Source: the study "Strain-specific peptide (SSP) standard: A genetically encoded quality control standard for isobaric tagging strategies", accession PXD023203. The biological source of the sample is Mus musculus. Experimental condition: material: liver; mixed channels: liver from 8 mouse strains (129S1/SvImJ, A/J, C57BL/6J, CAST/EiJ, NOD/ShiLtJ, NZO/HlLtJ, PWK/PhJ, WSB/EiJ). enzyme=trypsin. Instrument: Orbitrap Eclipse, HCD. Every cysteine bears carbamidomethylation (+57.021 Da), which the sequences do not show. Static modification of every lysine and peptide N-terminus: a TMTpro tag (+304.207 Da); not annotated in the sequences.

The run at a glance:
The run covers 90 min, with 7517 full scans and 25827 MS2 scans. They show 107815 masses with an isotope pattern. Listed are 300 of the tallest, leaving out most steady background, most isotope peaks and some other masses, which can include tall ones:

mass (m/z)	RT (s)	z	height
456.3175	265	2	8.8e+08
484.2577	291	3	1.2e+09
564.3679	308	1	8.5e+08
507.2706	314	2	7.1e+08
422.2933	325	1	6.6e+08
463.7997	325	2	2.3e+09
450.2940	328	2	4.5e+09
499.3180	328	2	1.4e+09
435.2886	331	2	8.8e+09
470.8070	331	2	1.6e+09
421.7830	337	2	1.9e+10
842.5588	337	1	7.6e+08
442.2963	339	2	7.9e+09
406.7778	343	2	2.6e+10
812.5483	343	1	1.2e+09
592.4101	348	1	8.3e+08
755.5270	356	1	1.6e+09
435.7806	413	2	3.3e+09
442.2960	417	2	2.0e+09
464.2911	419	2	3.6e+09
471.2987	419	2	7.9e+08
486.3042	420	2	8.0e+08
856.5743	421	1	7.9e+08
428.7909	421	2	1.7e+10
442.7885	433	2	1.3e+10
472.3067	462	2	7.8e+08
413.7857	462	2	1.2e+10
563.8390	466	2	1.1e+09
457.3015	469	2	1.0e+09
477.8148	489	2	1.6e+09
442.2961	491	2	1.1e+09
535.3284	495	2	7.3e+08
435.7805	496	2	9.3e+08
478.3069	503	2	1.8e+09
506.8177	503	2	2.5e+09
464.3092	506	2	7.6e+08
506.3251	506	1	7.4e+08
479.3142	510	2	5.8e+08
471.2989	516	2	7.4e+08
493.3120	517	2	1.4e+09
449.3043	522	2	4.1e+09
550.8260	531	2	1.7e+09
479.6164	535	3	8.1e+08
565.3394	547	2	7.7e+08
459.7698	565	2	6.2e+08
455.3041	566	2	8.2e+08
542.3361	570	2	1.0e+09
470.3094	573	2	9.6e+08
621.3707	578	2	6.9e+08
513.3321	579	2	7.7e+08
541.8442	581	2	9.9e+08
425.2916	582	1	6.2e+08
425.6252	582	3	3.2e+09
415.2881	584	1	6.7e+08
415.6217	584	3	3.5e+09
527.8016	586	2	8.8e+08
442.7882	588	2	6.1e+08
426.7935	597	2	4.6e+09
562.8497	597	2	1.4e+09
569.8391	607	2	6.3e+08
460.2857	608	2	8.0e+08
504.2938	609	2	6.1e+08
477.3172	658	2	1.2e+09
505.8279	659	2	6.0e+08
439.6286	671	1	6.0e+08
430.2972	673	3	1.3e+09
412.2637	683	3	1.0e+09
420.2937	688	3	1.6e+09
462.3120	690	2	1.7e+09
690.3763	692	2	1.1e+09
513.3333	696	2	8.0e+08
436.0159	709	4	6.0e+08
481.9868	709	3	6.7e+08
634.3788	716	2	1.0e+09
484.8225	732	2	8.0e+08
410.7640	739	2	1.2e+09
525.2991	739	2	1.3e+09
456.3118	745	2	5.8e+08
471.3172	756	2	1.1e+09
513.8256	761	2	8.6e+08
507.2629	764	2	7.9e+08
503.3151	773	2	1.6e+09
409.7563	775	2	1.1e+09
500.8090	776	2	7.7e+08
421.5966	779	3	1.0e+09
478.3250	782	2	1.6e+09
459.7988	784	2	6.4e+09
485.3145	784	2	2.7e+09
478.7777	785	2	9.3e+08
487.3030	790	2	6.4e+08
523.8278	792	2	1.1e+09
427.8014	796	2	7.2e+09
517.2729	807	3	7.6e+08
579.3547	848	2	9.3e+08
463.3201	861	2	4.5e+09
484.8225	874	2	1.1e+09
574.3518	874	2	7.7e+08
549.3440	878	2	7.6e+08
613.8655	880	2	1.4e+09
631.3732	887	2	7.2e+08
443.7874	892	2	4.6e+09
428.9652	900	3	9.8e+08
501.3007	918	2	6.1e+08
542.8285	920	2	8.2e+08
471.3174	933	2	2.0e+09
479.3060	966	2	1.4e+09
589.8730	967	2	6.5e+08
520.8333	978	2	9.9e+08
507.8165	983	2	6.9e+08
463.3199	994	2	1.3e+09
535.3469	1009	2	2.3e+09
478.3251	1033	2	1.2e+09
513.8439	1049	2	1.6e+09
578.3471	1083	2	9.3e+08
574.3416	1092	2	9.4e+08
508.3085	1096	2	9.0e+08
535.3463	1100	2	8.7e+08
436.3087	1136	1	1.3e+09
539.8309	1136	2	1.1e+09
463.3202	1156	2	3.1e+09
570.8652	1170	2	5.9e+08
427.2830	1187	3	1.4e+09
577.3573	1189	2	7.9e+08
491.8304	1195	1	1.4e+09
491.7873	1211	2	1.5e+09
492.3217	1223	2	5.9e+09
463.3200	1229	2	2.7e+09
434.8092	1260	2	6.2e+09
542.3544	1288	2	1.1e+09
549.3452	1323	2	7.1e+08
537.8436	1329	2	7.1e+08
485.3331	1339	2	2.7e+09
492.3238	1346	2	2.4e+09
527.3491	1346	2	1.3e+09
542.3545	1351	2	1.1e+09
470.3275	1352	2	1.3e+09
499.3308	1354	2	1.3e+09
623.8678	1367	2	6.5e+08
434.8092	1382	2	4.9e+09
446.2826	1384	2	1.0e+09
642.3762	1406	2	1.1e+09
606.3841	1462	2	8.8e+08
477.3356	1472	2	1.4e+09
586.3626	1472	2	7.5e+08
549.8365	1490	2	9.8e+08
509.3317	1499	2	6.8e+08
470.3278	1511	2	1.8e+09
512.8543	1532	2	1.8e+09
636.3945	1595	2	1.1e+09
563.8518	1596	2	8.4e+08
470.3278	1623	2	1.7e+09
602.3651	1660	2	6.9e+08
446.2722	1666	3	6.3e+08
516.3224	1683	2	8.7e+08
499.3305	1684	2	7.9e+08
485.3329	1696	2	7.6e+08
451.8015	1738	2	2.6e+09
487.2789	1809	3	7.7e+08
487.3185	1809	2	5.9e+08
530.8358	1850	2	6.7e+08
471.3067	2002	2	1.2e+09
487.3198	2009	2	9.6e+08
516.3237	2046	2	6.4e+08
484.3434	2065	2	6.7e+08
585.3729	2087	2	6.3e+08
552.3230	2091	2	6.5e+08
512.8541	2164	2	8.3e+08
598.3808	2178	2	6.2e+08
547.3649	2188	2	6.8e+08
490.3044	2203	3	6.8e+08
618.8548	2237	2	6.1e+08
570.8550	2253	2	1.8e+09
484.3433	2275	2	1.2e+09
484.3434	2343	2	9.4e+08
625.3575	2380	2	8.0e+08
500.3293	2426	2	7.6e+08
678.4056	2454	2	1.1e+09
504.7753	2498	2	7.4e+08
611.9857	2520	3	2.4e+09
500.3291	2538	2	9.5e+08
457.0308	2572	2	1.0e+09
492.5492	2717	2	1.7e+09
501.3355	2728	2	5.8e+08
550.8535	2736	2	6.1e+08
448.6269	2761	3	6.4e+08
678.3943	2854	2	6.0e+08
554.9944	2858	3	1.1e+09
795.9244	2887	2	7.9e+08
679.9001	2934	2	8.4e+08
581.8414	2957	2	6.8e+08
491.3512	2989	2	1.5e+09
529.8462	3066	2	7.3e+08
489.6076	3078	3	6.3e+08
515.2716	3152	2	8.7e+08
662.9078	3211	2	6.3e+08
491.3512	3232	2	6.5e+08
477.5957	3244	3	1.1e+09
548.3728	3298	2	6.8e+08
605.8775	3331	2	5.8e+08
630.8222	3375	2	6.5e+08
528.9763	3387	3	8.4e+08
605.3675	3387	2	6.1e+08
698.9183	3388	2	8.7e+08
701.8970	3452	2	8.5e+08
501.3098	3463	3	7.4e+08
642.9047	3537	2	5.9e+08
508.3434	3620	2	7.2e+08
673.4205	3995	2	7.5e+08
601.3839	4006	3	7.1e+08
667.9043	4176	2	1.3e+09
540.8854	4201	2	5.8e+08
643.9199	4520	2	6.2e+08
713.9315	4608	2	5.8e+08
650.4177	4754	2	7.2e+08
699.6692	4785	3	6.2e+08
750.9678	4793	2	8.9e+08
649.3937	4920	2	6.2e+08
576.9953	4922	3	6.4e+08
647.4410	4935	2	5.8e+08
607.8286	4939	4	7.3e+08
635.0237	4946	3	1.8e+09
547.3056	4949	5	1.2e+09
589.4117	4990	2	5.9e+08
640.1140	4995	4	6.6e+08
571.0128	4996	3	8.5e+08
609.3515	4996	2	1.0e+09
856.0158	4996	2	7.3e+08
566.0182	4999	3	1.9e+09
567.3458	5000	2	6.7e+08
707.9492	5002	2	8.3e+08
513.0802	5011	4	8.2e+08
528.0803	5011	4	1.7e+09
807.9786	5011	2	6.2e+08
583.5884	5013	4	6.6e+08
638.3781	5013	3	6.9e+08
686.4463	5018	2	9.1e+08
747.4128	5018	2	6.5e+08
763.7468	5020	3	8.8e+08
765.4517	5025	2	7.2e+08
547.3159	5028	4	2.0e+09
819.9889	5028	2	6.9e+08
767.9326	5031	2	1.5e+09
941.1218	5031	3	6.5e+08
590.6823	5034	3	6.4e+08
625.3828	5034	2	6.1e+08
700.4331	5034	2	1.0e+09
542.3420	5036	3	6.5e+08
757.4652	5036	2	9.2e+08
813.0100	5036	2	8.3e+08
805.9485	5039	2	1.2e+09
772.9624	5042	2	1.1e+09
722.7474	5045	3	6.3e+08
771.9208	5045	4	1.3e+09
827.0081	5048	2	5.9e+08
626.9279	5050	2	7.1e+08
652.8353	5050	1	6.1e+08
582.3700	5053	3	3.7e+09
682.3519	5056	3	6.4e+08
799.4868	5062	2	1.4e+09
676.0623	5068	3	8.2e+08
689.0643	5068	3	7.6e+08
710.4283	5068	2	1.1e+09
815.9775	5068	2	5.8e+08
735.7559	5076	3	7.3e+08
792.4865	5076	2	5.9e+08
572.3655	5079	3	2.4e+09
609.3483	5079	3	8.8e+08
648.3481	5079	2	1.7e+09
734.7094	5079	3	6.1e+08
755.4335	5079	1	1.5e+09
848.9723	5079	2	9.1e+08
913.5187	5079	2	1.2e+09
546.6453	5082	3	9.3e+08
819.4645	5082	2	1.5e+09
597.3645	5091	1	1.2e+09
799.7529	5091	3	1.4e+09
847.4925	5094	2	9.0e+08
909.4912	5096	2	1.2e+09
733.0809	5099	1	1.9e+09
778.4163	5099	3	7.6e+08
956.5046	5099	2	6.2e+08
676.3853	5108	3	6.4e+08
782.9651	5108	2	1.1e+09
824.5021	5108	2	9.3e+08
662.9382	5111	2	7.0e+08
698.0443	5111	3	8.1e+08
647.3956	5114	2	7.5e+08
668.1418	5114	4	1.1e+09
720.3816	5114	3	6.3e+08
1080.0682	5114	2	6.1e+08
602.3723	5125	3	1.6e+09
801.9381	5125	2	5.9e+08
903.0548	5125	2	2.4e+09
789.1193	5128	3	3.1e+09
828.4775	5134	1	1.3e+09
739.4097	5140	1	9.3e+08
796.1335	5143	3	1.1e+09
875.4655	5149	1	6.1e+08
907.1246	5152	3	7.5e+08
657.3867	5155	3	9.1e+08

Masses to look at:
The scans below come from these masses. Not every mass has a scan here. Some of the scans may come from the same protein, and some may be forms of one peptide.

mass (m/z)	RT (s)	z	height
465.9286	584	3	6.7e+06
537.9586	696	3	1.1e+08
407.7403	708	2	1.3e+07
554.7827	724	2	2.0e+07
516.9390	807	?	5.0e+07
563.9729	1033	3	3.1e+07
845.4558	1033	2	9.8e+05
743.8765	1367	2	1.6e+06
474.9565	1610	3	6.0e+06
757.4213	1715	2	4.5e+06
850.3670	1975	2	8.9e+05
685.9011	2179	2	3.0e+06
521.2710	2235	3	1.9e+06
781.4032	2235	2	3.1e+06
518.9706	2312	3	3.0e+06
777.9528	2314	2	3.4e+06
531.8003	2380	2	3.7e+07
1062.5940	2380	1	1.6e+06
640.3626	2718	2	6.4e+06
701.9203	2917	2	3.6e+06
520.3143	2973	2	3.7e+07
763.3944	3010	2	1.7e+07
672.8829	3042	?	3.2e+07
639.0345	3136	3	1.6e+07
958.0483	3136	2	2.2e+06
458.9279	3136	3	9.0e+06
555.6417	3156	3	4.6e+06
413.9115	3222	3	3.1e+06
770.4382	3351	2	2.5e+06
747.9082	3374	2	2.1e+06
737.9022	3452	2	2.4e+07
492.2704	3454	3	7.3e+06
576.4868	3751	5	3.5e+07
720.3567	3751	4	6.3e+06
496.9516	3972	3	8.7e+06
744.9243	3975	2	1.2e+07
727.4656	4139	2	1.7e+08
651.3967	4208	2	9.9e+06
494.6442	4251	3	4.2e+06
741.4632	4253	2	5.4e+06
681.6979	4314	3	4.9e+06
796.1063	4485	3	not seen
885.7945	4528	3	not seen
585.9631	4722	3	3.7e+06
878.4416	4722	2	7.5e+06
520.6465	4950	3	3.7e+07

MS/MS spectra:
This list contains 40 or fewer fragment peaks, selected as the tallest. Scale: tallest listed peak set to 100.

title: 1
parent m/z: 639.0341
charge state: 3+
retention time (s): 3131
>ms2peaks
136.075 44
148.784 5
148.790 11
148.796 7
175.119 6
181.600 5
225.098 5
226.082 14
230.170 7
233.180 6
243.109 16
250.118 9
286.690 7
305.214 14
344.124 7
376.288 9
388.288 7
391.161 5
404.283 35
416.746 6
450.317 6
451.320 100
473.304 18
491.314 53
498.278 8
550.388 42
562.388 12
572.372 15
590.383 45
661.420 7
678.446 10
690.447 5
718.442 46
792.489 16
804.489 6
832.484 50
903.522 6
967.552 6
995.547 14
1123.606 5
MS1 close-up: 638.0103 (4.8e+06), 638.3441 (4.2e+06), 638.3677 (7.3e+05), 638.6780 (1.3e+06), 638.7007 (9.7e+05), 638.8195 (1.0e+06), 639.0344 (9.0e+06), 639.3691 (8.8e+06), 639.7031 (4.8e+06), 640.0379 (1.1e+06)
Ranked matches: {"VSVQNYQNQVK": "almost certain, 99%"}
Protein: N-fatty-acyl-amino acid synthase/hydrolase PM20D1 (Pm20d1, Q8C165)
Interpreted peaks: 136.075 Imm-Y, 243.109 int(QN), 305.214 intact tag, 376.288 a1, 404.283 b1, 451.320 y1, 473.304 b2-H2O, 491.314 b2, 550.388 y2, 562.388 a3, 572.372 b3-H2O, 590.383 b3, 661.420 y3-NH3, 678.446 y3, 690.447 a4, 718.442 b4, 792.489 y4, 804.489 a5, 832.484 b5, 903.522 y5-NH3, 967.552 a6, 995.547 b6, 1123.606 b7

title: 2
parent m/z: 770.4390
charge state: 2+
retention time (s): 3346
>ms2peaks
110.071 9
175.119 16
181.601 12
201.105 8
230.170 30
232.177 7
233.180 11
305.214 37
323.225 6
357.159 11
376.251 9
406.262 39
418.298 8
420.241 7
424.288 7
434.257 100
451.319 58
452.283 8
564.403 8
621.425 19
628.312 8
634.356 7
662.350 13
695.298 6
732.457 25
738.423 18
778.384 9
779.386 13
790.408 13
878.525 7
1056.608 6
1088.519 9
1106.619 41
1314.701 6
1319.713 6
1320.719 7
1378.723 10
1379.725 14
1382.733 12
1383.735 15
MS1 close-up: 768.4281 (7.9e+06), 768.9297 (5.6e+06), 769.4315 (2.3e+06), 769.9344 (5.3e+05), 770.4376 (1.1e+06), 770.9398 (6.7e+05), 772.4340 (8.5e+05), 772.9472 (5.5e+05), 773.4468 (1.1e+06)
Ranked matches: {"EPMQT[+27.9949]GIK": "highly likely, 85%", "EPMQT[+27.9949]GLK": "less likely, 5%"}
Leucine and isoleucine cannot be told apart here.
Protein: ATP synthase F(1) complex subunit alpha, mitochondrial (Atp5f1a, Q03265)
Interpreted peaks under the best match: 305.214 intact tag, 357.159 int(PMQ), 406.262 a1, 434.257 b1, 451.319 y1, 564.403 y2, 621.425 y3, 634.356 a3, 662.350 b3, 732.457 y4-H2O, 790.408 b4, 878.525 y5, 1106.619 y7

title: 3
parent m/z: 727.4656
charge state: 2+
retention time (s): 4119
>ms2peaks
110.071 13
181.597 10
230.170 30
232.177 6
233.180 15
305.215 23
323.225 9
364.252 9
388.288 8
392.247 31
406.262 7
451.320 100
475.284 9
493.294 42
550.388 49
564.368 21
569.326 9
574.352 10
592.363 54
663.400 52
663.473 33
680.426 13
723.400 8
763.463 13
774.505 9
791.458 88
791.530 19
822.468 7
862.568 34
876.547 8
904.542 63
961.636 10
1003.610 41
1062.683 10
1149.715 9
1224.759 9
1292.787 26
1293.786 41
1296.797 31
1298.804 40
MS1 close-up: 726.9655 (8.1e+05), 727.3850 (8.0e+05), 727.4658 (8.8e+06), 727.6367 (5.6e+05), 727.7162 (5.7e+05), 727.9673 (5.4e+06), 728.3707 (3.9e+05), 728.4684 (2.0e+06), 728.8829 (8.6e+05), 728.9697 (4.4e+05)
Ranked matches: {"STVAQLVK": "almost certain, 99%"}
Protein: ATP synthase F(1) complex subunit alpha, mitochondrial (Atp5f1a, Q03265)
Interpreted peaks: 305.215 intact tag, 364.252 a1, 392.247 b1, 451.320 y1, 475.284 b2-H2O, 493.294 b2, 550.388 y2, 564.368 a3, 574.352 b3-H2O, 592.363 b3, 663.400 b4, 663.473 y3, 763.463 a5, 774.505 y4-NH3, 791.458 b5, 791.530 y4, 862.568 y5, 876.547 a6, 904.542 b6, 961.636 y6, 1003.610 b7, 1062.683 y7

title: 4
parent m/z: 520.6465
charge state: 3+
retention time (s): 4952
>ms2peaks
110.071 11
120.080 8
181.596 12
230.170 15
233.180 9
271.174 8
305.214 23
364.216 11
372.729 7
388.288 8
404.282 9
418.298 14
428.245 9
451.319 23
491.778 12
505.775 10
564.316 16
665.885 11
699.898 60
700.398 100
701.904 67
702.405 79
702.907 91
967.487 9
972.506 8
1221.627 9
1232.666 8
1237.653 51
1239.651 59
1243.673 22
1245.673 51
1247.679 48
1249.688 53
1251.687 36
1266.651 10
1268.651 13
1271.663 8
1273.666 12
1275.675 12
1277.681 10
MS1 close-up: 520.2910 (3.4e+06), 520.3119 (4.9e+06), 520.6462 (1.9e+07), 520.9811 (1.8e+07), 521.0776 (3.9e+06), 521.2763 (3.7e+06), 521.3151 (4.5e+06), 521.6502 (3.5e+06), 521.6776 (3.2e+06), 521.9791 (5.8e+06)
Ranked matches: none found

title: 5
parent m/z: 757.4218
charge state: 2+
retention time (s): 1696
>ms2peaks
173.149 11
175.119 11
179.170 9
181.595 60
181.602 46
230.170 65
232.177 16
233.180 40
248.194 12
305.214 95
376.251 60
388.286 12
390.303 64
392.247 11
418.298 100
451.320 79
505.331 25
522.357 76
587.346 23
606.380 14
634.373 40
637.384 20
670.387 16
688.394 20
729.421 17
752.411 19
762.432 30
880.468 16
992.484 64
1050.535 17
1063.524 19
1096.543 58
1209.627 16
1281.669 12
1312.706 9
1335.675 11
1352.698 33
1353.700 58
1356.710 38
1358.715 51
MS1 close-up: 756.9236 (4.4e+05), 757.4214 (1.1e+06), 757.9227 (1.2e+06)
Ranked matches: {"ISEQS[+27.9949]DAK": "highly likely, 90%"}
Protein: ATP synthase F(1) complex subunit alpha, mitochondrial (Atp5f1a, Q03265)
Interpreted peaks: 305.214 intact tag, 390.303 a1, 418.298 b1, 451.320 y1, 505.331 b2, 522.357 y2, 606.380 a3, 634.373 b3, 637.384 y3, 752.411 y4, 762.432 b4, 880.468 y5, 992.484 b6, 1063.524 b7, 1096.543 y7

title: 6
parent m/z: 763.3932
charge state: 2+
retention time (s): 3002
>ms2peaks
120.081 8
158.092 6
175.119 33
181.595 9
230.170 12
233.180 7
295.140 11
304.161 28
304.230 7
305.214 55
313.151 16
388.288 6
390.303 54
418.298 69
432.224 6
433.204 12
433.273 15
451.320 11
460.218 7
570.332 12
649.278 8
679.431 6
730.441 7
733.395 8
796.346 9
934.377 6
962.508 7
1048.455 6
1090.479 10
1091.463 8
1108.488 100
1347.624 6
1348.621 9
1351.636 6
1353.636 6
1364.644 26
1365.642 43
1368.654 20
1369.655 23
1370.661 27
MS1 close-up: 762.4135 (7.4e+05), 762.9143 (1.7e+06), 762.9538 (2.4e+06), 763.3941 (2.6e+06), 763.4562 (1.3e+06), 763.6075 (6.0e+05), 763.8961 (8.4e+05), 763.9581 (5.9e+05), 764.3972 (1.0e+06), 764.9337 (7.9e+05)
Ranked matches: {"IPSQFSEEER": "almost certain, 99%"}
Protein: N-fatty-acyl-amino acid synthase/hydrolase PM20D1 (Pm20d1, Q8C165)
Interpreted peaks: 120.081 Imm-F, 158.092 y1-NH3, 175.119 y1, 295.140 int(PSQ-H2O), 304.161 y2, 305.214 intact tag, 313.151 int(PSQ), 390.303 a1, 418.298 b1, 433.204 y3, 460.218 int(PSQF), 649.278 y5, 730.441 b4, 796.346 y6, 1090.479 y9-H2O, 1091.463 y9-NH3, 1108.488 y9

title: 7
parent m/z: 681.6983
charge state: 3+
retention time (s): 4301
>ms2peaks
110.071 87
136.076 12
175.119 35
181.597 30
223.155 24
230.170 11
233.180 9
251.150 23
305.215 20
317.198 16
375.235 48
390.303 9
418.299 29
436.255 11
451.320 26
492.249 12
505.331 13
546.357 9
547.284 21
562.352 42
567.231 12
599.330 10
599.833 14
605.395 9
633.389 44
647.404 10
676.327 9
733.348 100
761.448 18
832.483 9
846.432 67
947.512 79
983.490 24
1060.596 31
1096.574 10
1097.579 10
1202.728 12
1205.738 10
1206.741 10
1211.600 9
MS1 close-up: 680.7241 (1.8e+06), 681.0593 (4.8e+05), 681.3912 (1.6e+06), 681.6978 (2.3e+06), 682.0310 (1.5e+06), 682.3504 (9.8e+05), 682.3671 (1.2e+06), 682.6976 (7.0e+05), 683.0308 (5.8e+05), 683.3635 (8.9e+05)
Ranked matches: {"LSGAQADLHIGEGDSIR": "almost certain, 99%"}
Protein: Persulfide dioxygenase ETHE1, mitochondrial (Ethe1, Q9DCM0)
Interpreted peaks: 110.071 Imm-H, 175.119 y1, 223.155 int(LH-CO), 251.150 int(LH), 305.215 intact tag, 375.235 y3, 390.303 a1, 418.299 b1, 492.249 y9^2+, 505.331 b2, 547.284 y5, 562.352 b3, 599.330 b9^2+, 599.833 b9^2+ isotope, 605.395 a4, 633.389 b4, 676.327 y6, 733.348 y7, 761.448 b5, 832.483 b6, 846.432 y8, 947.512 b7, 983.490 y9, 1060.596 b8, 1096.574 y10, 1097.579 y10 isotope, 1211.600 y11

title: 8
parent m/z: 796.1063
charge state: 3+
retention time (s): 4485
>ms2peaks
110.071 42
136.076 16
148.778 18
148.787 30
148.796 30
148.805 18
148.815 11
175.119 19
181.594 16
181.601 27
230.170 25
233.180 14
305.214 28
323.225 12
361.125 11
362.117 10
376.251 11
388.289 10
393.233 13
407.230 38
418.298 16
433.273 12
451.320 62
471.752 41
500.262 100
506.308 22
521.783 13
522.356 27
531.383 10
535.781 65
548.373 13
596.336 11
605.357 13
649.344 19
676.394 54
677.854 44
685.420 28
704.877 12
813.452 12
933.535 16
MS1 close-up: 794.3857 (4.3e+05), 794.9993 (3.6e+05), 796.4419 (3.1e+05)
Ranked matches: {"AQTAHEGALNGVTFYAK": "almost certain, 99%"}
Protein: Lanosterol synthase (Lss, Q8BLN5)
Interpreted peaks: 110.071 Imm-H, 136.076 Imm-Y, 305.214 intact tag, 376.251 b1, 407.230 b5^2+, 451.320 y1, 471.752 b6^2+, 500.262 b7^2+, 522.356 y2, 535.781 b8^2+, 605.357 b3, 649.344 b10^2+, 676.394 b4, 677.854 b11^2+, 685.420 y3, 813.452 b5, 933.535 y5

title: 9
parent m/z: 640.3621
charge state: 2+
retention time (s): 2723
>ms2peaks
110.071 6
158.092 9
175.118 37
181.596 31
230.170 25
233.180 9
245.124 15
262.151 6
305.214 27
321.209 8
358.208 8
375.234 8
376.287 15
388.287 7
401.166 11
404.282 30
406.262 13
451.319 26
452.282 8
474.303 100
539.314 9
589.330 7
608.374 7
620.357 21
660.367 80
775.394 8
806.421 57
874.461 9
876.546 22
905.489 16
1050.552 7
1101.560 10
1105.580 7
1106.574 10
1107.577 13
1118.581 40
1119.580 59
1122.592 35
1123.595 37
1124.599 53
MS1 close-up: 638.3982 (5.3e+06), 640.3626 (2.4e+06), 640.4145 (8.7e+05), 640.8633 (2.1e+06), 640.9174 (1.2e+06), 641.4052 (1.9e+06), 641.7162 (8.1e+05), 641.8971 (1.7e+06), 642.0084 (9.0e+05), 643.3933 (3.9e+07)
Ranked matches: {"TVDADVLSR": "almost certain, 99%"}
Protein: BOS complex subunit NCLN (Ncln, Q8VCM8)
Interpreted peaks: 158.092 y1-NH3, 175.118 y1, 245.124 y2-NH3, 262.151 y2, 305.214 intact tag, 358.208 y3-NH3, 375.234 y3, 401.166 int(VDAD), 406.262 b1, 474.303 y4, 589.330 y5, 620.357 b3, 660.367 y6, 775.394 y7, 806.421 b5, 874.461 y8, 905.489 b6

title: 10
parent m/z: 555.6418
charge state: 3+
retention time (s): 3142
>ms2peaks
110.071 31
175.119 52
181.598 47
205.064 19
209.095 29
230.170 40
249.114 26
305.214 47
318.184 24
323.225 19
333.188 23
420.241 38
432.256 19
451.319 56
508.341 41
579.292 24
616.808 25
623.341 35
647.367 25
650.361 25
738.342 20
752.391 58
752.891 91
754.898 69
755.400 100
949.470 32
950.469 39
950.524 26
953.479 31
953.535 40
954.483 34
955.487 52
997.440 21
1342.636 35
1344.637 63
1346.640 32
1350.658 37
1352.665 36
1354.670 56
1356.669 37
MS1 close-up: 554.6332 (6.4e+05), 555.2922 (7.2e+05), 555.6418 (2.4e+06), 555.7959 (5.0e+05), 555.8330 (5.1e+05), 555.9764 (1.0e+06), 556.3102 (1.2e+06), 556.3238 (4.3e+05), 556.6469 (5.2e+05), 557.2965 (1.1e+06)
Ranked matches: {"DQVIYPDGK with a sodium ion in place of a proton (+21.982 Da) (unlocalised)": "about even, 40%"}
Protein: ATP-binding cassette sub-family D member 3 (Abcd3, P55096), if the peptide is right
Interpreted peaks: 305.214 intact tag, 420.241 b1, 451.319 y1, 508.341 y2, 623.341 y8^2+, 647.367 b3

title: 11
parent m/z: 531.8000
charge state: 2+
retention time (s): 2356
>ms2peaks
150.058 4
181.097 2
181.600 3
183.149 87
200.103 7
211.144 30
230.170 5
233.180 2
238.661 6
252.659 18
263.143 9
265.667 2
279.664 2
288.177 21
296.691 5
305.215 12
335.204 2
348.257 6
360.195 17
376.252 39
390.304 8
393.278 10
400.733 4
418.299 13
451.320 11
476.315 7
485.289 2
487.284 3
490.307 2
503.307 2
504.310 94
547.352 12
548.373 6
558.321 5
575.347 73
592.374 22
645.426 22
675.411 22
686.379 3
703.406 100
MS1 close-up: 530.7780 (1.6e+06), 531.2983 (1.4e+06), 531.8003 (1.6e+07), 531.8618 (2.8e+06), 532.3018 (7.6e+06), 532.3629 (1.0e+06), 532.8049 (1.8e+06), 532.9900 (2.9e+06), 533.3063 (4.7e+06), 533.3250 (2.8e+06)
Ranked matches: {"AQAQPIM": "almost certain, 99%"}
Protein: ATP synthase peripheral stalk subunit b, mitochondrial (Atp5pb, Q9CQQ7)
Interpreted peaks: 150.058 y1, 183.149 int(PI-CO), 200.103 int(QA), 211.144 int(PI), 263.143 y2, 305.215 intact tag, 348.257 a1, 360.195 y3, 376.252 b1, 476.315 a2, 487.284 b2-NH3, 504.310 b2, 547.352 a3, 558.321 b3-NH3, 575.347 b3, 675.411 a4, 686.379 b4-NH3, 703.406 b4

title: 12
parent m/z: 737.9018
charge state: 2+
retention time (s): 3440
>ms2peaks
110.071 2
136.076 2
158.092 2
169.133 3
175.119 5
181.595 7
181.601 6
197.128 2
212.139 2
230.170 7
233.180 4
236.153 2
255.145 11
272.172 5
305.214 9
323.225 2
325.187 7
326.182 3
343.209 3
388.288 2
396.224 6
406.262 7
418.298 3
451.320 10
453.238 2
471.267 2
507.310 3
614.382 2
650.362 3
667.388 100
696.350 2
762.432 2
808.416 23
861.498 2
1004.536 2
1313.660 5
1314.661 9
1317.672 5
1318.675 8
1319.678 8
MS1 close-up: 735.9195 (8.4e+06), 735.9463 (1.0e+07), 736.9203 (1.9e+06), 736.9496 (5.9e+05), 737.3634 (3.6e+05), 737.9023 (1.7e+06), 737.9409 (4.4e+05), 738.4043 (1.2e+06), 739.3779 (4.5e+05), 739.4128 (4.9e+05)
Ranked matches: {"TTWDPVQAPR": "almost certain, 99%"}
Protein: Cytochrome P450 2D9 (Cyp2d9, P11714)
Interpreted peaks: 158.092 y1-NH3, 169.133 int(PV-CO), 175.119 y1, 197.128 int(PV), 255.145 y2-NH3, 272.172 y2, 305.214 intact tag, 325.187 int(PVQ), 326.182 y3-NH3, 343.209 y3, 396.224 int(PVQA), 406.262 b1, 471.267 y4, 507.310 b2, 650.362 y6-NH3, 667.388 y6, 808.416 b4, 1004.536 b6

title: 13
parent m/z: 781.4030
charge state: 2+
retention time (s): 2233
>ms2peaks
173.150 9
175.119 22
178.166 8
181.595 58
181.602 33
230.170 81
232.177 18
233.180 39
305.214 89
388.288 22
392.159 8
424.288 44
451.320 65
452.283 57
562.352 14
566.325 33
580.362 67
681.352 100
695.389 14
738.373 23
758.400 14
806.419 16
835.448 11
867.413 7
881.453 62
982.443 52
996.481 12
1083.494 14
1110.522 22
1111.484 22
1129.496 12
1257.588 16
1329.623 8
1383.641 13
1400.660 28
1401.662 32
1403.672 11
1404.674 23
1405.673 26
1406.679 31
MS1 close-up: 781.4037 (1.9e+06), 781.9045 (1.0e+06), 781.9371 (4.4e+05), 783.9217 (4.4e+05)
Ranked matches: {"FNDGT[+27.9949]DEK": "highly likely, 90%"}
Protein: ATP synthase F(1) complex subunit alpha, mitochondrial (Atp5f1a, Q03265)
Interpreted peaks: 305.214 intact tag, 424.288 a1, 451.320 y1, 452.283 b1, 562.352 y2-H2O, 566.325 b2, 580.362 y2, 681.352 b3, 695.389 y3, 738.373 b4, 806.419 y4-H2O, 867.413 b5, 881.453 y5, 982.443 b6, 996.481 y6, 1083.494 a7, 1110.522 y7, 1111.484 b7

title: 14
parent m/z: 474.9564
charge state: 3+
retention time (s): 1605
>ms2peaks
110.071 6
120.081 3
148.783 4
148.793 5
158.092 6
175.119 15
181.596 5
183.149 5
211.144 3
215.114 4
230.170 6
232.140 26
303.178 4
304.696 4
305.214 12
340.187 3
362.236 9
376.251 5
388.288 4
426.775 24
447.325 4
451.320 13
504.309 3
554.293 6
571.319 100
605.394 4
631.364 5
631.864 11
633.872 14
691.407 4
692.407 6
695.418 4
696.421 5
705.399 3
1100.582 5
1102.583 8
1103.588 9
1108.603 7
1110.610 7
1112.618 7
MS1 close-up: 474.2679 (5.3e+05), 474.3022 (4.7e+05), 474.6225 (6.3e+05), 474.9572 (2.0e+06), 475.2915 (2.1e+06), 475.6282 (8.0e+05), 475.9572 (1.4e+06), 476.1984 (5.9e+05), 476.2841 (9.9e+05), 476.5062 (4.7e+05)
Ranked matches: {"KDPLEGR": "about even, 55%"}
Protein: Malectin (Mlec, Q6ZQI3), if the peptide is right
Interpreted peaks: 158.092 y1-NH3, 175.119 y1, 183.149 int(PL-CO), 211.144 int(PL), 215.114 y2-NH3, 232.140 y2, 305.214 intact tag, 340.187 int(PLE), 426.775 b2^2+, 554.293 y5-NH3, 571.319 y5

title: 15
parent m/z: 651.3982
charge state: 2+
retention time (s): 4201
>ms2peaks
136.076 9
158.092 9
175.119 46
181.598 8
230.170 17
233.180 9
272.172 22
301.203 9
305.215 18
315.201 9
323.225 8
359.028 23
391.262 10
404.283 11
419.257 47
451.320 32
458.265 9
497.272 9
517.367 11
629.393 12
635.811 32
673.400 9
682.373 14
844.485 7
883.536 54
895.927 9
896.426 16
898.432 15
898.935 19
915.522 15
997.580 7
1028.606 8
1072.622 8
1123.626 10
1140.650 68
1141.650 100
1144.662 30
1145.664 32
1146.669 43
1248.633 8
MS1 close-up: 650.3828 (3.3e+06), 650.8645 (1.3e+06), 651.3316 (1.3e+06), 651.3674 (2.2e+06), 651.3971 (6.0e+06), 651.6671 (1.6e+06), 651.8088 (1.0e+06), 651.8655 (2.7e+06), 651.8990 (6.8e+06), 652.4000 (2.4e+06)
Ranked matches: {"NPITNALVR": "almost certain, 99%"}
Protein: N-fatty-acyl-amino acid synthase/hydrolase PM20D1 (Pm20d1, Q8C165)
Interpreted peaks: 158.092 y1-NH3, 175.119 y1, 305.215 intact tag, 391.262 a1, 419.257 b1, 497.272 int(PITNA), 629.393 b3, 673.400 y6, 844.485 b5, 883.536 y8, 915.522 b6, 1028.606 b7

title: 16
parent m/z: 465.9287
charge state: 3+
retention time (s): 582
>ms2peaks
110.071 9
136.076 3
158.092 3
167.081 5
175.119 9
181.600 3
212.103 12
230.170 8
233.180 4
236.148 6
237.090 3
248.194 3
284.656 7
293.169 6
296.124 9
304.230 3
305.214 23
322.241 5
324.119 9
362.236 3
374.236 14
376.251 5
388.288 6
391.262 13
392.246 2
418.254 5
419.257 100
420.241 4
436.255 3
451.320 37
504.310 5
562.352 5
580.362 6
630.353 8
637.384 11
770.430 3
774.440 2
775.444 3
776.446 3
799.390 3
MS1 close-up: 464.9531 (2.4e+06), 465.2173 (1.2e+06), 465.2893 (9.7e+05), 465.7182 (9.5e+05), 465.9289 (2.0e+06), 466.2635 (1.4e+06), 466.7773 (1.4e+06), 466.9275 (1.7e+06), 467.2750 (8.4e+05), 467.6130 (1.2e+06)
Ranked matches: {"NPNEGEK": "almost certain, 99%"}
Protein: DnaJ homolog subfamily A member 1 (Dnaja1, P63037)
Interpreted peaks: 212.103 int(PN), 305.214 intact tag, 391.262 a1, 419.257 b1, 451.320 y1, 562.352 y2-H2O, 580.362 y2, 630.353 b3, 637.384 y3, 799.390 b5-NH3

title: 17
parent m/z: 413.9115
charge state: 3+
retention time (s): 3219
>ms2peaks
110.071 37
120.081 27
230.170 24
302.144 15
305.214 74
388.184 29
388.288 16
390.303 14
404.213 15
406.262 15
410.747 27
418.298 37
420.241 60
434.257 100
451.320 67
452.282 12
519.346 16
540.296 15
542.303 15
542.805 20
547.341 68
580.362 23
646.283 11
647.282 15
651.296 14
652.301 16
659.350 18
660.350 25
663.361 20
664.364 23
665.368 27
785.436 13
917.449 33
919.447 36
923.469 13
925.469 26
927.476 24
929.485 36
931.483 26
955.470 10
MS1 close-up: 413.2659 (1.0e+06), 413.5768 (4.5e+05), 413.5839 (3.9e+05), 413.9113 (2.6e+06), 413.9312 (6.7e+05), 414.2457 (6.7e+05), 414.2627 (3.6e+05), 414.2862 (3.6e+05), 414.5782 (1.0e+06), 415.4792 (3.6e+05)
Ranked matches: none found

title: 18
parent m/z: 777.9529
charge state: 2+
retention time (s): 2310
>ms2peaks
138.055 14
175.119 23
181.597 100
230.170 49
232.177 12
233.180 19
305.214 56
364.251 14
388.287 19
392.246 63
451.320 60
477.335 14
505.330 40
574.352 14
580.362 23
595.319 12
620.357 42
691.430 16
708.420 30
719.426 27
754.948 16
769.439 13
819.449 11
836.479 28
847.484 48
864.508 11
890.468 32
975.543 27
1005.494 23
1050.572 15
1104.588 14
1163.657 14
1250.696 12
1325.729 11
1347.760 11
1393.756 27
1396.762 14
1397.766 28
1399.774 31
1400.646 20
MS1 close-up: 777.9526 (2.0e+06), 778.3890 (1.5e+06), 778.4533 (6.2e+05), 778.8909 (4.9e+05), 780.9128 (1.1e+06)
Ranked matches: {"SIS[+27.9949]VQQEK": "highly likely, 90%"}
Protein: ATP synthase peripheral stalk subunit b, mitochondrial (Atp5pb, Q9CQQ7)
Interpreted peaks: 305.214 intact tag, 364.251 a1, 392.246 b1, 451.320 y1, 477.335 a2, 505.330 b2, 580.362 y2, 620.357 b3, 691.430 a4, 708.420 y3, 719.426 b4, 769.439 precursor-NH3^2+, 819.449 y4-NH3, 836.479 y4, 847.484 b5, 975.543 b6, 1050.572 y6, 1104.588 b7, 1163.657 y7

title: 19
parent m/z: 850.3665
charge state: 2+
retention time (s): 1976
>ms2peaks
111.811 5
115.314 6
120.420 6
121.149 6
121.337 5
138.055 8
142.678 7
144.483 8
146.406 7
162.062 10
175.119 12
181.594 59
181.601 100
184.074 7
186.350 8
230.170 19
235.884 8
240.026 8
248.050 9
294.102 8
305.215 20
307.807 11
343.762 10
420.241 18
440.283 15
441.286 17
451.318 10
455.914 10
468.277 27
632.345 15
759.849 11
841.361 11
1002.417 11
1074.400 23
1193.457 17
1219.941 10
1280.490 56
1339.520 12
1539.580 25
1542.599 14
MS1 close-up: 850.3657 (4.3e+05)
Ranked matches: no confident match

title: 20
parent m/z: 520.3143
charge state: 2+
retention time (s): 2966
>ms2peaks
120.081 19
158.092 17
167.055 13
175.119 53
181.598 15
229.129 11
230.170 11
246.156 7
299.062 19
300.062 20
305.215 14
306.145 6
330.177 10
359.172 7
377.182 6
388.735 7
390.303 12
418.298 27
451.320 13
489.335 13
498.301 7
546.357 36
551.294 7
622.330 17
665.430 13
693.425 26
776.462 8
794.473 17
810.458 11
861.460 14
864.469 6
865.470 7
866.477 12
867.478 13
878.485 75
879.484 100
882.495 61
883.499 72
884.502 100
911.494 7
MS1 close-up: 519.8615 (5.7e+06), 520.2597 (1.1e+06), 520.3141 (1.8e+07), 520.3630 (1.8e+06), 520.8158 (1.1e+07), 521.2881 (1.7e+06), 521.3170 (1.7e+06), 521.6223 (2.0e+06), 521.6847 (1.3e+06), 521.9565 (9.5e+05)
Ranked matches: {"LAGFTAR": "almost certain, 99%"}
Protein: ATP-binding cassette sub-family D member 3 (Abcd3, P55096)
Interpreted peaks: 120.081 Imm-F, 158.092 y1-NH3, 175.119 y1, 229.129 y2-NH3, 246.156 y2, 305.215 intact tag, 306.145 int(GFT), 330.177 y3-NH3, 377.182 int(AGFT), 390.303 a1, 418.298 b1, 489.335 b2, 546.357 b3, 551.294 y5, 622.330 y6, 665.430 a4, 693.425 b4, 776.462 b5-H2O, 794.473 b5

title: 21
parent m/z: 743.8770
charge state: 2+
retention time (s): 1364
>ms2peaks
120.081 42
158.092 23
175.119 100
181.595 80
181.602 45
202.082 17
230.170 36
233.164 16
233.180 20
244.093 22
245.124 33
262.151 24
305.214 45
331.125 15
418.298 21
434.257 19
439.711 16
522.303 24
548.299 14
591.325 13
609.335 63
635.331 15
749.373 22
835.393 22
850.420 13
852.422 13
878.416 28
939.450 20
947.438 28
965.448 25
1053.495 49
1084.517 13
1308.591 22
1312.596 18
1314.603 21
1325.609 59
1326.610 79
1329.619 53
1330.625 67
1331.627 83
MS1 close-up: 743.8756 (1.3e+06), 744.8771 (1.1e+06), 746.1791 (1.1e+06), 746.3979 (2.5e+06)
Ranked matches: {"ENSNESFISR": "almost certain, 99%"}
Protein: Rabankyrin-5 (Ankfy1, Q810B6)
Interpreted peaks: 120.081 Imm-F, 158.092 y1-NH3, 175.119 y1, 202.082 int(NS), 244.093 int(NE), 245.124 y2-NH3, 262.151 y2, 305.214 intact tag, 331.125 int(SNE), 434.257 b1, 522.303 y4, 548.299 b2, 591.325 y5-H2O, 609.335 y5, 635.331 b3, 749.373 b4, 835.393 y7-NH3, 850.420 a5, 852.422 y7, 878.416 b5, 939.450 y8, 947.438 b6-H2O, 965.448 b6, 1053.495 y9

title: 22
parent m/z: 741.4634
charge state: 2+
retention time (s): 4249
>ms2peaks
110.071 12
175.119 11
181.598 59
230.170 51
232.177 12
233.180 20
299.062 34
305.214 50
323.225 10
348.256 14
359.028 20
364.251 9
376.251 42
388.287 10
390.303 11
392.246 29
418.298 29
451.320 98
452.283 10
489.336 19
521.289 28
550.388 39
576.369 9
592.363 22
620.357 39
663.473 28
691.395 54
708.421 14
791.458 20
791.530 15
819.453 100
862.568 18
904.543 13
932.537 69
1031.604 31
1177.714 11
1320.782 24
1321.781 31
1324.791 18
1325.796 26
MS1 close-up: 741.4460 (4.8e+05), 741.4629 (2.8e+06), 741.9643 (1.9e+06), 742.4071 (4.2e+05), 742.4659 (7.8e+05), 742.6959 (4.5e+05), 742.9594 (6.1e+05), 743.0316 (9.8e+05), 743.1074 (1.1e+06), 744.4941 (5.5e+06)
Against scan 3, this peptide measures about 28.00 Da heavier. Shared peaks include scan 3's b1, y1, y2, y3, y4 and y5. Moved by the same mass: that scan's b2 to 521.289, b3 to 620.357, b4 to 691.395, b5 to 819.453, b6 to 932.537.
Ranked matches: {"ST[+27.9949]VAQLVK": "highly likely, 90%"}
Protein: ATP synthase F(1) complex subunit alpha, mitochondrial (Atp5f1a, Q03265)
Interpreted peaks: 305.214 intact tag, 364.251 a1, 392.246 b1, 451.320 y1, 521.289 b2, 550.388 y2, 592.363 a3, 620.357 b3, 663.473 y3, 691.395 b4, 791.458 a5, 791.530 y4, 819.453 b5, 862.568 y5, 904.543 a6, 932.537 b6, 1031.604 b7

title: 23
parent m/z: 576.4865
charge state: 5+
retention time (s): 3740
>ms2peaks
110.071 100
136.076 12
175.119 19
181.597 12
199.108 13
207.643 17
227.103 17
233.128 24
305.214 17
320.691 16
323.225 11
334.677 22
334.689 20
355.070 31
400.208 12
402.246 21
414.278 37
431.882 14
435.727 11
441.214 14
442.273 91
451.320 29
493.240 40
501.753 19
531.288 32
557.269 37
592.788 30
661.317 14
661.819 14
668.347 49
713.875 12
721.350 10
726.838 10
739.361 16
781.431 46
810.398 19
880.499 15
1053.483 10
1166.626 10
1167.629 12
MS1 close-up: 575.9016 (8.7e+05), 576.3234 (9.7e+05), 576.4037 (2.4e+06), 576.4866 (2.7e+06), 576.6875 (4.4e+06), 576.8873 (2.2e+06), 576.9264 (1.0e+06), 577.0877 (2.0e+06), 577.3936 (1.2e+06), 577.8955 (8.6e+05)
Ranked matches: {"HPEMADQAHMPYTNAVIHEVQR": "almost certain, 99%"}
Protein: Cytochrome P450 2D9 (Cyp2d9, P11714)
Interpreted peaks: 110.071 Imm-H, 136.076 Imm-Y, 175.119 y1, 199.108 int(PE-CO), 227.103 int(PE), 305.214 intact tag, 334.677 y5^2+, 334.689 b3^2+, 400.208 b4^2+, 402.246 y3, 414.278 a1, 435.727 b5^2+, 441.214 b9^3+, 442.273 b1, 493.240 b6^2+, 531.288 y4, 557.269 b7^2+, 592.788 b8^2+, 661.317 b9^2+, 661.819 b9^2+ isotope, 668.347 y5, 713.875 y12^2+, 726.838 b10^2+, 781.431 y6, 880.499 y7, 1166.626 y10, 1167.629 y10 isotope

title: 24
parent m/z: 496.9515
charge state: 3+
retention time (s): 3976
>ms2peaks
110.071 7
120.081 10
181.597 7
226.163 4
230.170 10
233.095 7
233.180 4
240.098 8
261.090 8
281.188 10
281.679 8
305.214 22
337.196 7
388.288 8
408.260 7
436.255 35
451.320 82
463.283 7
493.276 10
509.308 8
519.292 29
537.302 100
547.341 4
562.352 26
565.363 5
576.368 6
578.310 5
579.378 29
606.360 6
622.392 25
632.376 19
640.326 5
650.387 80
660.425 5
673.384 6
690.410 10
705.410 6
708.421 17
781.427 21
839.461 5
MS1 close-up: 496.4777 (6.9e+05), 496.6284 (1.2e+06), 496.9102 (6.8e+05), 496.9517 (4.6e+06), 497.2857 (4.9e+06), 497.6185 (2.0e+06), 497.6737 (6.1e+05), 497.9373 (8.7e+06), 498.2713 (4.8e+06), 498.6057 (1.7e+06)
Ranked matches: {"MTIMEQK": "almost certain, 99%"}
Protein: ATP-binding cassette sub-family D member 3 (Abcd3, P55096)
Interpreted peaks: 226.163 y1^2+, 233.095 int(ME-CO), 261.090 int(ME), 281.679 y2-NH3^2+, 305.214 intact tag, 408.260 a1, 436.255 b1, 451.320 y1, 509.308 a2, 519.292 b2-H2O, 537.302 b2, 562.352 y2-NH3, 579.378 y2, 622.392 a3, 632.376 b3-H2O, 650.387 b3, 690.410 y3-H2O, 708.421 y3, 781.427 b4, 839.461 y4

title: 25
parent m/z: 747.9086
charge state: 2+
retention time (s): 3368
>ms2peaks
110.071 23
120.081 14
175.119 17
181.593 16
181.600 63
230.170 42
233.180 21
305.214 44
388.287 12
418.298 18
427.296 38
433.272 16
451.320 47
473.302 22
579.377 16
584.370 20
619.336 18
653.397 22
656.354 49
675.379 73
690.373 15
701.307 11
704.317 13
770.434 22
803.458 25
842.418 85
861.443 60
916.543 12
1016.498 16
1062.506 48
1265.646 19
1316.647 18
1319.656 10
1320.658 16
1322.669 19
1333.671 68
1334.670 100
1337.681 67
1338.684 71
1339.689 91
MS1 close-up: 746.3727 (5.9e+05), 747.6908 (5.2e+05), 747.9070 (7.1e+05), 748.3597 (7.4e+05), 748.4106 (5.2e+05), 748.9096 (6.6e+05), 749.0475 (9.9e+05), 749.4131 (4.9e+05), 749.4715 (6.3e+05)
Ranked matches: {"LTDADAMK + a sodium ion in place of a proton (+21.982 Da) (site open)": "highly likely, 90%"}
Protein: ATP synthase F(1) complex subunit alpha, mitochondrial (Atp5f1a, Q03265)
Interpreted peaks: 305.214 intact tag, 418.298 b1, 451.320 y1, 653.397 y3, 842.418 b5, 861.443 y5

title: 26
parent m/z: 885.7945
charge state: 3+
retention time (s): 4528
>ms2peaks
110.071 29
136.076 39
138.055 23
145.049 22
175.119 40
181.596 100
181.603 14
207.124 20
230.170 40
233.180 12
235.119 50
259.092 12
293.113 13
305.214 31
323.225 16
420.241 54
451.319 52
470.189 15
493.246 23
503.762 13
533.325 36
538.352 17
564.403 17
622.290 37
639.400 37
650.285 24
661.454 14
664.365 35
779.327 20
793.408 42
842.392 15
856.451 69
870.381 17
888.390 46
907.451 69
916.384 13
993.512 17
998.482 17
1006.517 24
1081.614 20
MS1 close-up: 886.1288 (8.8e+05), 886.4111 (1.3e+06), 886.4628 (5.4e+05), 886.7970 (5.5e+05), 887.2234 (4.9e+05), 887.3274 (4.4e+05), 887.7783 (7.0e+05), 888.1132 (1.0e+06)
Ranked matches: {"DLMENVYGNPHSQNITSK": "almost certain, 99%"}
Protein: Molybdenum cofactor sulfurase (Mocos, Q14CH1)
Interpreted peaks: 110.071 Imm-H, 136.076 Imm-Y, 305.214 intact tag, 420.241 b1, 451.319 y1, 533.325 b2, 538.352 y2, 639.400 y3, 664.365 b3, 793.408 b4, 907.451 b5, 1006.517 b6, 1081.614 y7

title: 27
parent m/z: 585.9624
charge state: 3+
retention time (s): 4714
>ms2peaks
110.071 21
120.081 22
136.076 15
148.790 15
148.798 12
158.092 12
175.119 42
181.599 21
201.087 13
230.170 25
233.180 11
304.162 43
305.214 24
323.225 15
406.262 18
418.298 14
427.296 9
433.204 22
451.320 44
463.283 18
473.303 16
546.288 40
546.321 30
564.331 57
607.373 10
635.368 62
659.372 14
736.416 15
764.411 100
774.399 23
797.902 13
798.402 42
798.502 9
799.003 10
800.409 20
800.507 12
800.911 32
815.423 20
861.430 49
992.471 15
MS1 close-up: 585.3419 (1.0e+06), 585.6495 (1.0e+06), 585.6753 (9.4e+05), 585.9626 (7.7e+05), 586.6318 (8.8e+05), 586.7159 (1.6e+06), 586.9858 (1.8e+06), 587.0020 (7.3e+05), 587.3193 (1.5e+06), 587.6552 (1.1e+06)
Ranked matches: {"TGTAEMSS[+27.9949]ILEER": "highly likely, 85%"}
Protein: ATP synthase F(1) complex subunit alpha, mitochondrial (Atp5f1a, Q03265)
Interpreted peaks: 158.092 y1-NH3, 175.119 y1, 201.087 int(AE), 304.162 y2, 305.214 intact tag, 406.262 b1, 433.204 y3, 463.283 b2, 546.288 y4, 546.321 b3-H2O, 564.331 b3, 607.373 a4, 635.368 b4, 659.372 y5, 736.416 a5, 764.411 b5, 774.399 y6, 861.430 y7, 992.471 y8

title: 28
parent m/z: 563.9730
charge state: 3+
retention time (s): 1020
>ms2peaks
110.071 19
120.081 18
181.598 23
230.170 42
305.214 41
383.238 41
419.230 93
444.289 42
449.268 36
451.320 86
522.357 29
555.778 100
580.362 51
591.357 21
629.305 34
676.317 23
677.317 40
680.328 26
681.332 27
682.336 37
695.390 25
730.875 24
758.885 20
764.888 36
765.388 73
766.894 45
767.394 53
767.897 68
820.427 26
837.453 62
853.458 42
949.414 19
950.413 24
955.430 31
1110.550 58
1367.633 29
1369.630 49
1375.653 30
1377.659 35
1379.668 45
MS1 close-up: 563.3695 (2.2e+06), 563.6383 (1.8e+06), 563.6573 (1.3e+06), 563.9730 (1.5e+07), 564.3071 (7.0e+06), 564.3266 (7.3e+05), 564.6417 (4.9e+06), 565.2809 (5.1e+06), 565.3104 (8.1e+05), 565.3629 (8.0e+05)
Compared with scan 13, the neutral mass is about 128.11 Da heavier. Recurring here: scan 13's y1, y2 and y3. Moved by the same mass: scan 13's b6 to 1110.550 (b7 here).
Ranked matches: {"RFNDGTDEK": "almost certain, 99%"}
Protein: ATP synthase F(1) complex subunit alpha, mitochondrial (Atp5f1a, Q03265)
Interpreted peaks: 120.081 Imm-F, 305.214 intact tag, 419.230 b4^2+, 451.320 y1, 555.778 b7^2+, 580.362 y2, 591.357 b2-NH3, 695.390 y3, 820.427 b4-NH3, 837.453 b4, 853.458 y5, 1110.550 b7

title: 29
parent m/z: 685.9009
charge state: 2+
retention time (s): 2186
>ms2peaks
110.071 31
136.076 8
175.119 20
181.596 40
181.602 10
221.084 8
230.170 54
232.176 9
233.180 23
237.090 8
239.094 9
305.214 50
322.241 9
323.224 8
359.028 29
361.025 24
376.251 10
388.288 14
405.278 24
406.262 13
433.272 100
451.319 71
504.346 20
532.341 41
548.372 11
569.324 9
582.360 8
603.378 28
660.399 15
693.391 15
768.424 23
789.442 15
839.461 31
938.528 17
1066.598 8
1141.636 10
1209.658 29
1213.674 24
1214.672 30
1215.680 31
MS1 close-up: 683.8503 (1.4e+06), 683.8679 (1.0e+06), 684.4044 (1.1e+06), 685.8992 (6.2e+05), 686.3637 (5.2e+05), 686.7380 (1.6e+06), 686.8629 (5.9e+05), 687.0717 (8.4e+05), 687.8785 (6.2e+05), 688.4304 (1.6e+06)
Ranked matches: {"QVAGT[+27.9949]MK": "highly likely, 90%"}
Protein: ATP synthase F(1) complex subunit alpha, mitochondrial (Atp5f1a, Q03265)
Interpreted peaks: 305.214 intact tag, 405.278 a1, 433.272 b1, 451.319 y1, 504.346 a2, 532.341 b2, 582.360 y2, 603.378 b3, 660.399 b4, 693.391 y3-H2O, 768.424 y4, 789.442 b5, 839.461 y5, 938.528 y6

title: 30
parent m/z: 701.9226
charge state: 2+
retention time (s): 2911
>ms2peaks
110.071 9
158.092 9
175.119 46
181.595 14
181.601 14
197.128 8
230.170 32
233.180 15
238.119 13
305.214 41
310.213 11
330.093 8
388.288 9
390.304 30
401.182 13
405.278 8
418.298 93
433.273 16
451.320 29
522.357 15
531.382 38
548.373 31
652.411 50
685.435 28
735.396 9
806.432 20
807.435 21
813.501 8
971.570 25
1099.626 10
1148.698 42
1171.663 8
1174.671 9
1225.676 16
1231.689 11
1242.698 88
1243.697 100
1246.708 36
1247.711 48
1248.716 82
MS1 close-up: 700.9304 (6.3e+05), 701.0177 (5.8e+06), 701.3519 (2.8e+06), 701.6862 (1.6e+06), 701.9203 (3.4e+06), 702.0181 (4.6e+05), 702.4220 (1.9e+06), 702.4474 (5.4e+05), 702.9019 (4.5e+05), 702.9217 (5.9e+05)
Ranked matches: {"QSASGAPVLLR": "more likely than not, 70%"}
Protein: Persulfide dioxygenase ETHE1, mitochondrial (Ethe1, Q9DCM0), if the peptide is right
Interpreted peaks: 158.092 y1-NH3, 175.119 y1, 305.214 intact tag, 405.278 a1, 433.273 b1, 735.396 b5, 806.432 b6

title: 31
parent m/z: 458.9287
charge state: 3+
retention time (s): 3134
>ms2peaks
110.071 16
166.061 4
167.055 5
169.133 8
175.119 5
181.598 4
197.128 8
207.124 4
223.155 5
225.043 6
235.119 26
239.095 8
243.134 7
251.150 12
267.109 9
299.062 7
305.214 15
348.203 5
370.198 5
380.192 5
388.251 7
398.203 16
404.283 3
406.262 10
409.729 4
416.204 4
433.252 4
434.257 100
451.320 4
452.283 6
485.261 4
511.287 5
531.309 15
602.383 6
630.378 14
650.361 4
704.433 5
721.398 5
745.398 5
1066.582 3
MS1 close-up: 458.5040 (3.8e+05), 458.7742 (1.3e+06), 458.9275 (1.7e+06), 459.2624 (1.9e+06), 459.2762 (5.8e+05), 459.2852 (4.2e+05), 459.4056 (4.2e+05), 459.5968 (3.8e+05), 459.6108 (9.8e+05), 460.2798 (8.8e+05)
Ranked matches: {"EPVPHLHEL": "almost certain, 99%"}
Protein: N-fatty-acyl-amino acid synthase/hydrolase PM20D1 (Pm20d1, Q8C165)
Interpreted peaks: 110.071 Imm-H, 169.133 int(PV-CO), 197.128 int(PV), 207.124 int(PH-CO), 223.155 int(HL-CO), 235.119 int(PH), 243.134 y2-H2O, 251.150 int(HL), 267.109 int(HE), 305.214 intact tag, 348.203 int(PHL), 380.192 y3-H2O, 398.203 y3, 406.262 a1, 434.257 b1, 485.261 int(PHLH), 511.287 y4, 531.309 b2, 602.383 a3, 630.378 b3, 745.398 y6

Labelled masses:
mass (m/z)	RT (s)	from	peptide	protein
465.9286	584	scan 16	NPNEGEK	Dnaja1
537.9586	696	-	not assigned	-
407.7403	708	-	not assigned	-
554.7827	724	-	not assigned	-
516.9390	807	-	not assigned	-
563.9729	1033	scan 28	RFNDGTDEK	Atp5f1a
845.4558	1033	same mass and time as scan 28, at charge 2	RFNDGTDEK	Atp5f1a
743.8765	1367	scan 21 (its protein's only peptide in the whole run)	ENSNESFISR	Ankfy1 (rests on one peptide)
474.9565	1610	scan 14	KDPLEGR (uncertain)	Mlec, if the peptide is right
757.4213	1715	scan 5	ISEQS[+27.9949]DAK	Atp5f1a
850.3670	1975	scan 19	not assigned	-
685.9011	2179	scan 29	QVAGT[+27.9949]MK	Atp5f1a
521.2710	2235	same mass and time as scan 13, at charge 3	FNDGT[+27.9949]DEK	Atp5f1a
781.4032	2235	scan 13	FNDGT[+27.9949]DEK	Atp5f1a
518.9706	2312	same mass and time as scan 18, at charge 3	SIS[+27.9949]VQQEK	Atp5pb
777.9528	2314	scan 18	SIS[+27.9949]VQQEK	Atp5pb
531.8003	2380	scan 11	AQAQPIM	Atp5pb
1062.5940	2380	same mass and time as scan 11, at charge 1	AQAQPIM	Atp5pb
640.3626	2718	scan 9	TVDADVLSR	Ncln
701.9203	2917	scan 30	QSASGAPVLLR (uncertain)	Ethe1, if the peptide is right
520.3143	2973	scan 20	LAGFTAR	Abcd3
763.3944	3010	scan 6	IPSQFSEEER	Pm20d1
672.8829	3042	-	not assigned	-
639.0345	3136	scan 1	VSVQNYQNQVK	Pm20d1
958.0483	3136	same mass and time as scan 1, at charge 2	VSVQNYQNQVK	Pm20d1
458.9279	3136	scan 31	EPVPHLHEL	Pm20d1
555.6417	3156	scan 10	DQVIYPDGK and a sodium ion in place of a proton (+21.982 Da), position not fixed by the fragments (only a guess)	Abcd3, if the peptide is right
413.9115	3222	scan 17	not assigned	-
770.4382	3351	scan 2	EPMQT[+27.9949]GIK	Atp5f1a
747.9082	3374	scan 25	LTDADAMK, carrying a sodium ion in place of a proton (+21.982 Da) at an undetermined site	Atp5f1a
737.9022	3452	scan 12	TTWDPVQAPR	Cyp2d9
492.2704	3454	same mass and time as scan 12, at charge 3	TTWDPVQAPR	Cyp2d9
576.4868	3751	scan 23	HPEMADQAHMPYTNAVIHEVQR	Cyp2d9
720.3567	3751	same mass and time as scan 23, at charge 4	HPEMADQAHMPYTNAVIHEVQR	Cyp2d9
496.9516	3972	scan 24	MTIMEQK	Abcd3
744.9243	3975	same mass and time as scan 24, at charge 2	MTIMEQK	Abcd3
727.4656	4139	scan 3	STVAQLVK	Atp5f1a
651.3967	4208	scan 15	NPITNALVR	Pm20d1
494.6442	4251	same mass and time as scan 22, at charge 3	ST[+27.9949]VAQLVK	Atp5f1a
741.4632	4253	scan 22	ST[+27.9949]VAQLVK	Atp5f1a
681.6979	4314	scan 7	LSGAQADLHIGEGDSIR	Ethe1
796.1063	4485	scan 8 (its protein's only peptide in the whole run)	AQTAHEGALNGVTFYAK	Lss (rests on one peptide)
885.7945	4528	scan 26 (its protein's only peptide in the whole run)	DLMENVYGNPHSQNITSK	Mocos (rests on one peptide)
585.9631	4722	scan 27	TGTAEMSS[+27.9949]ILEER	Atp5f1a
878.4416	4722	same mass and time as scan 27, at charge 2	TGTAEMSS[+27.9949]ILEER	Atp5f1a
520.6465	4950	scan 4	not assigned	-

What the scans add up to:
- Scans 1, 6, 15 and 31: 4 peptides of N-fatty-acyl-amino acid synthase/hydrolase PM20D1 (Pm20d1, Q8C165). These scans cover residues 39-48, 328-336, 471-481 and 495-503 of its 503 residues.
- Scans 2, 3, 5, 13, 22, 25, 27, 28 and 29: 8 peptides of ATP synthase F(1) complex subunit alpha, mitochondrial (Atp5f1a, Q03265). These scans cover residues 46-58, 187-194, 231-239, 254-261, 263-270, 428-434 and 532-539 of its 553 residues.
- Scans 11 and 18: 2 peptides of ATP synthase peripheral stalk subunit b, mitochondrial (Atp5pb, Q9CQQ7). These scans cover residues 226-233 and 250-256 of its 256 residues.
- Scans 12 and 23: 2 peptides of Cytochrome P450 2D9 (Cyp2d9, P11714). These scans cover residues 263-272 and 347-368 of its 504 residues.
- Scans 20 and 24: 2 peptides of ATP-binding cassette sub-family D member 3 (Abcd3, P55096). These scans cover residues 254-260 and 384-390 of its 659 residues. Scan 10 may belong here too.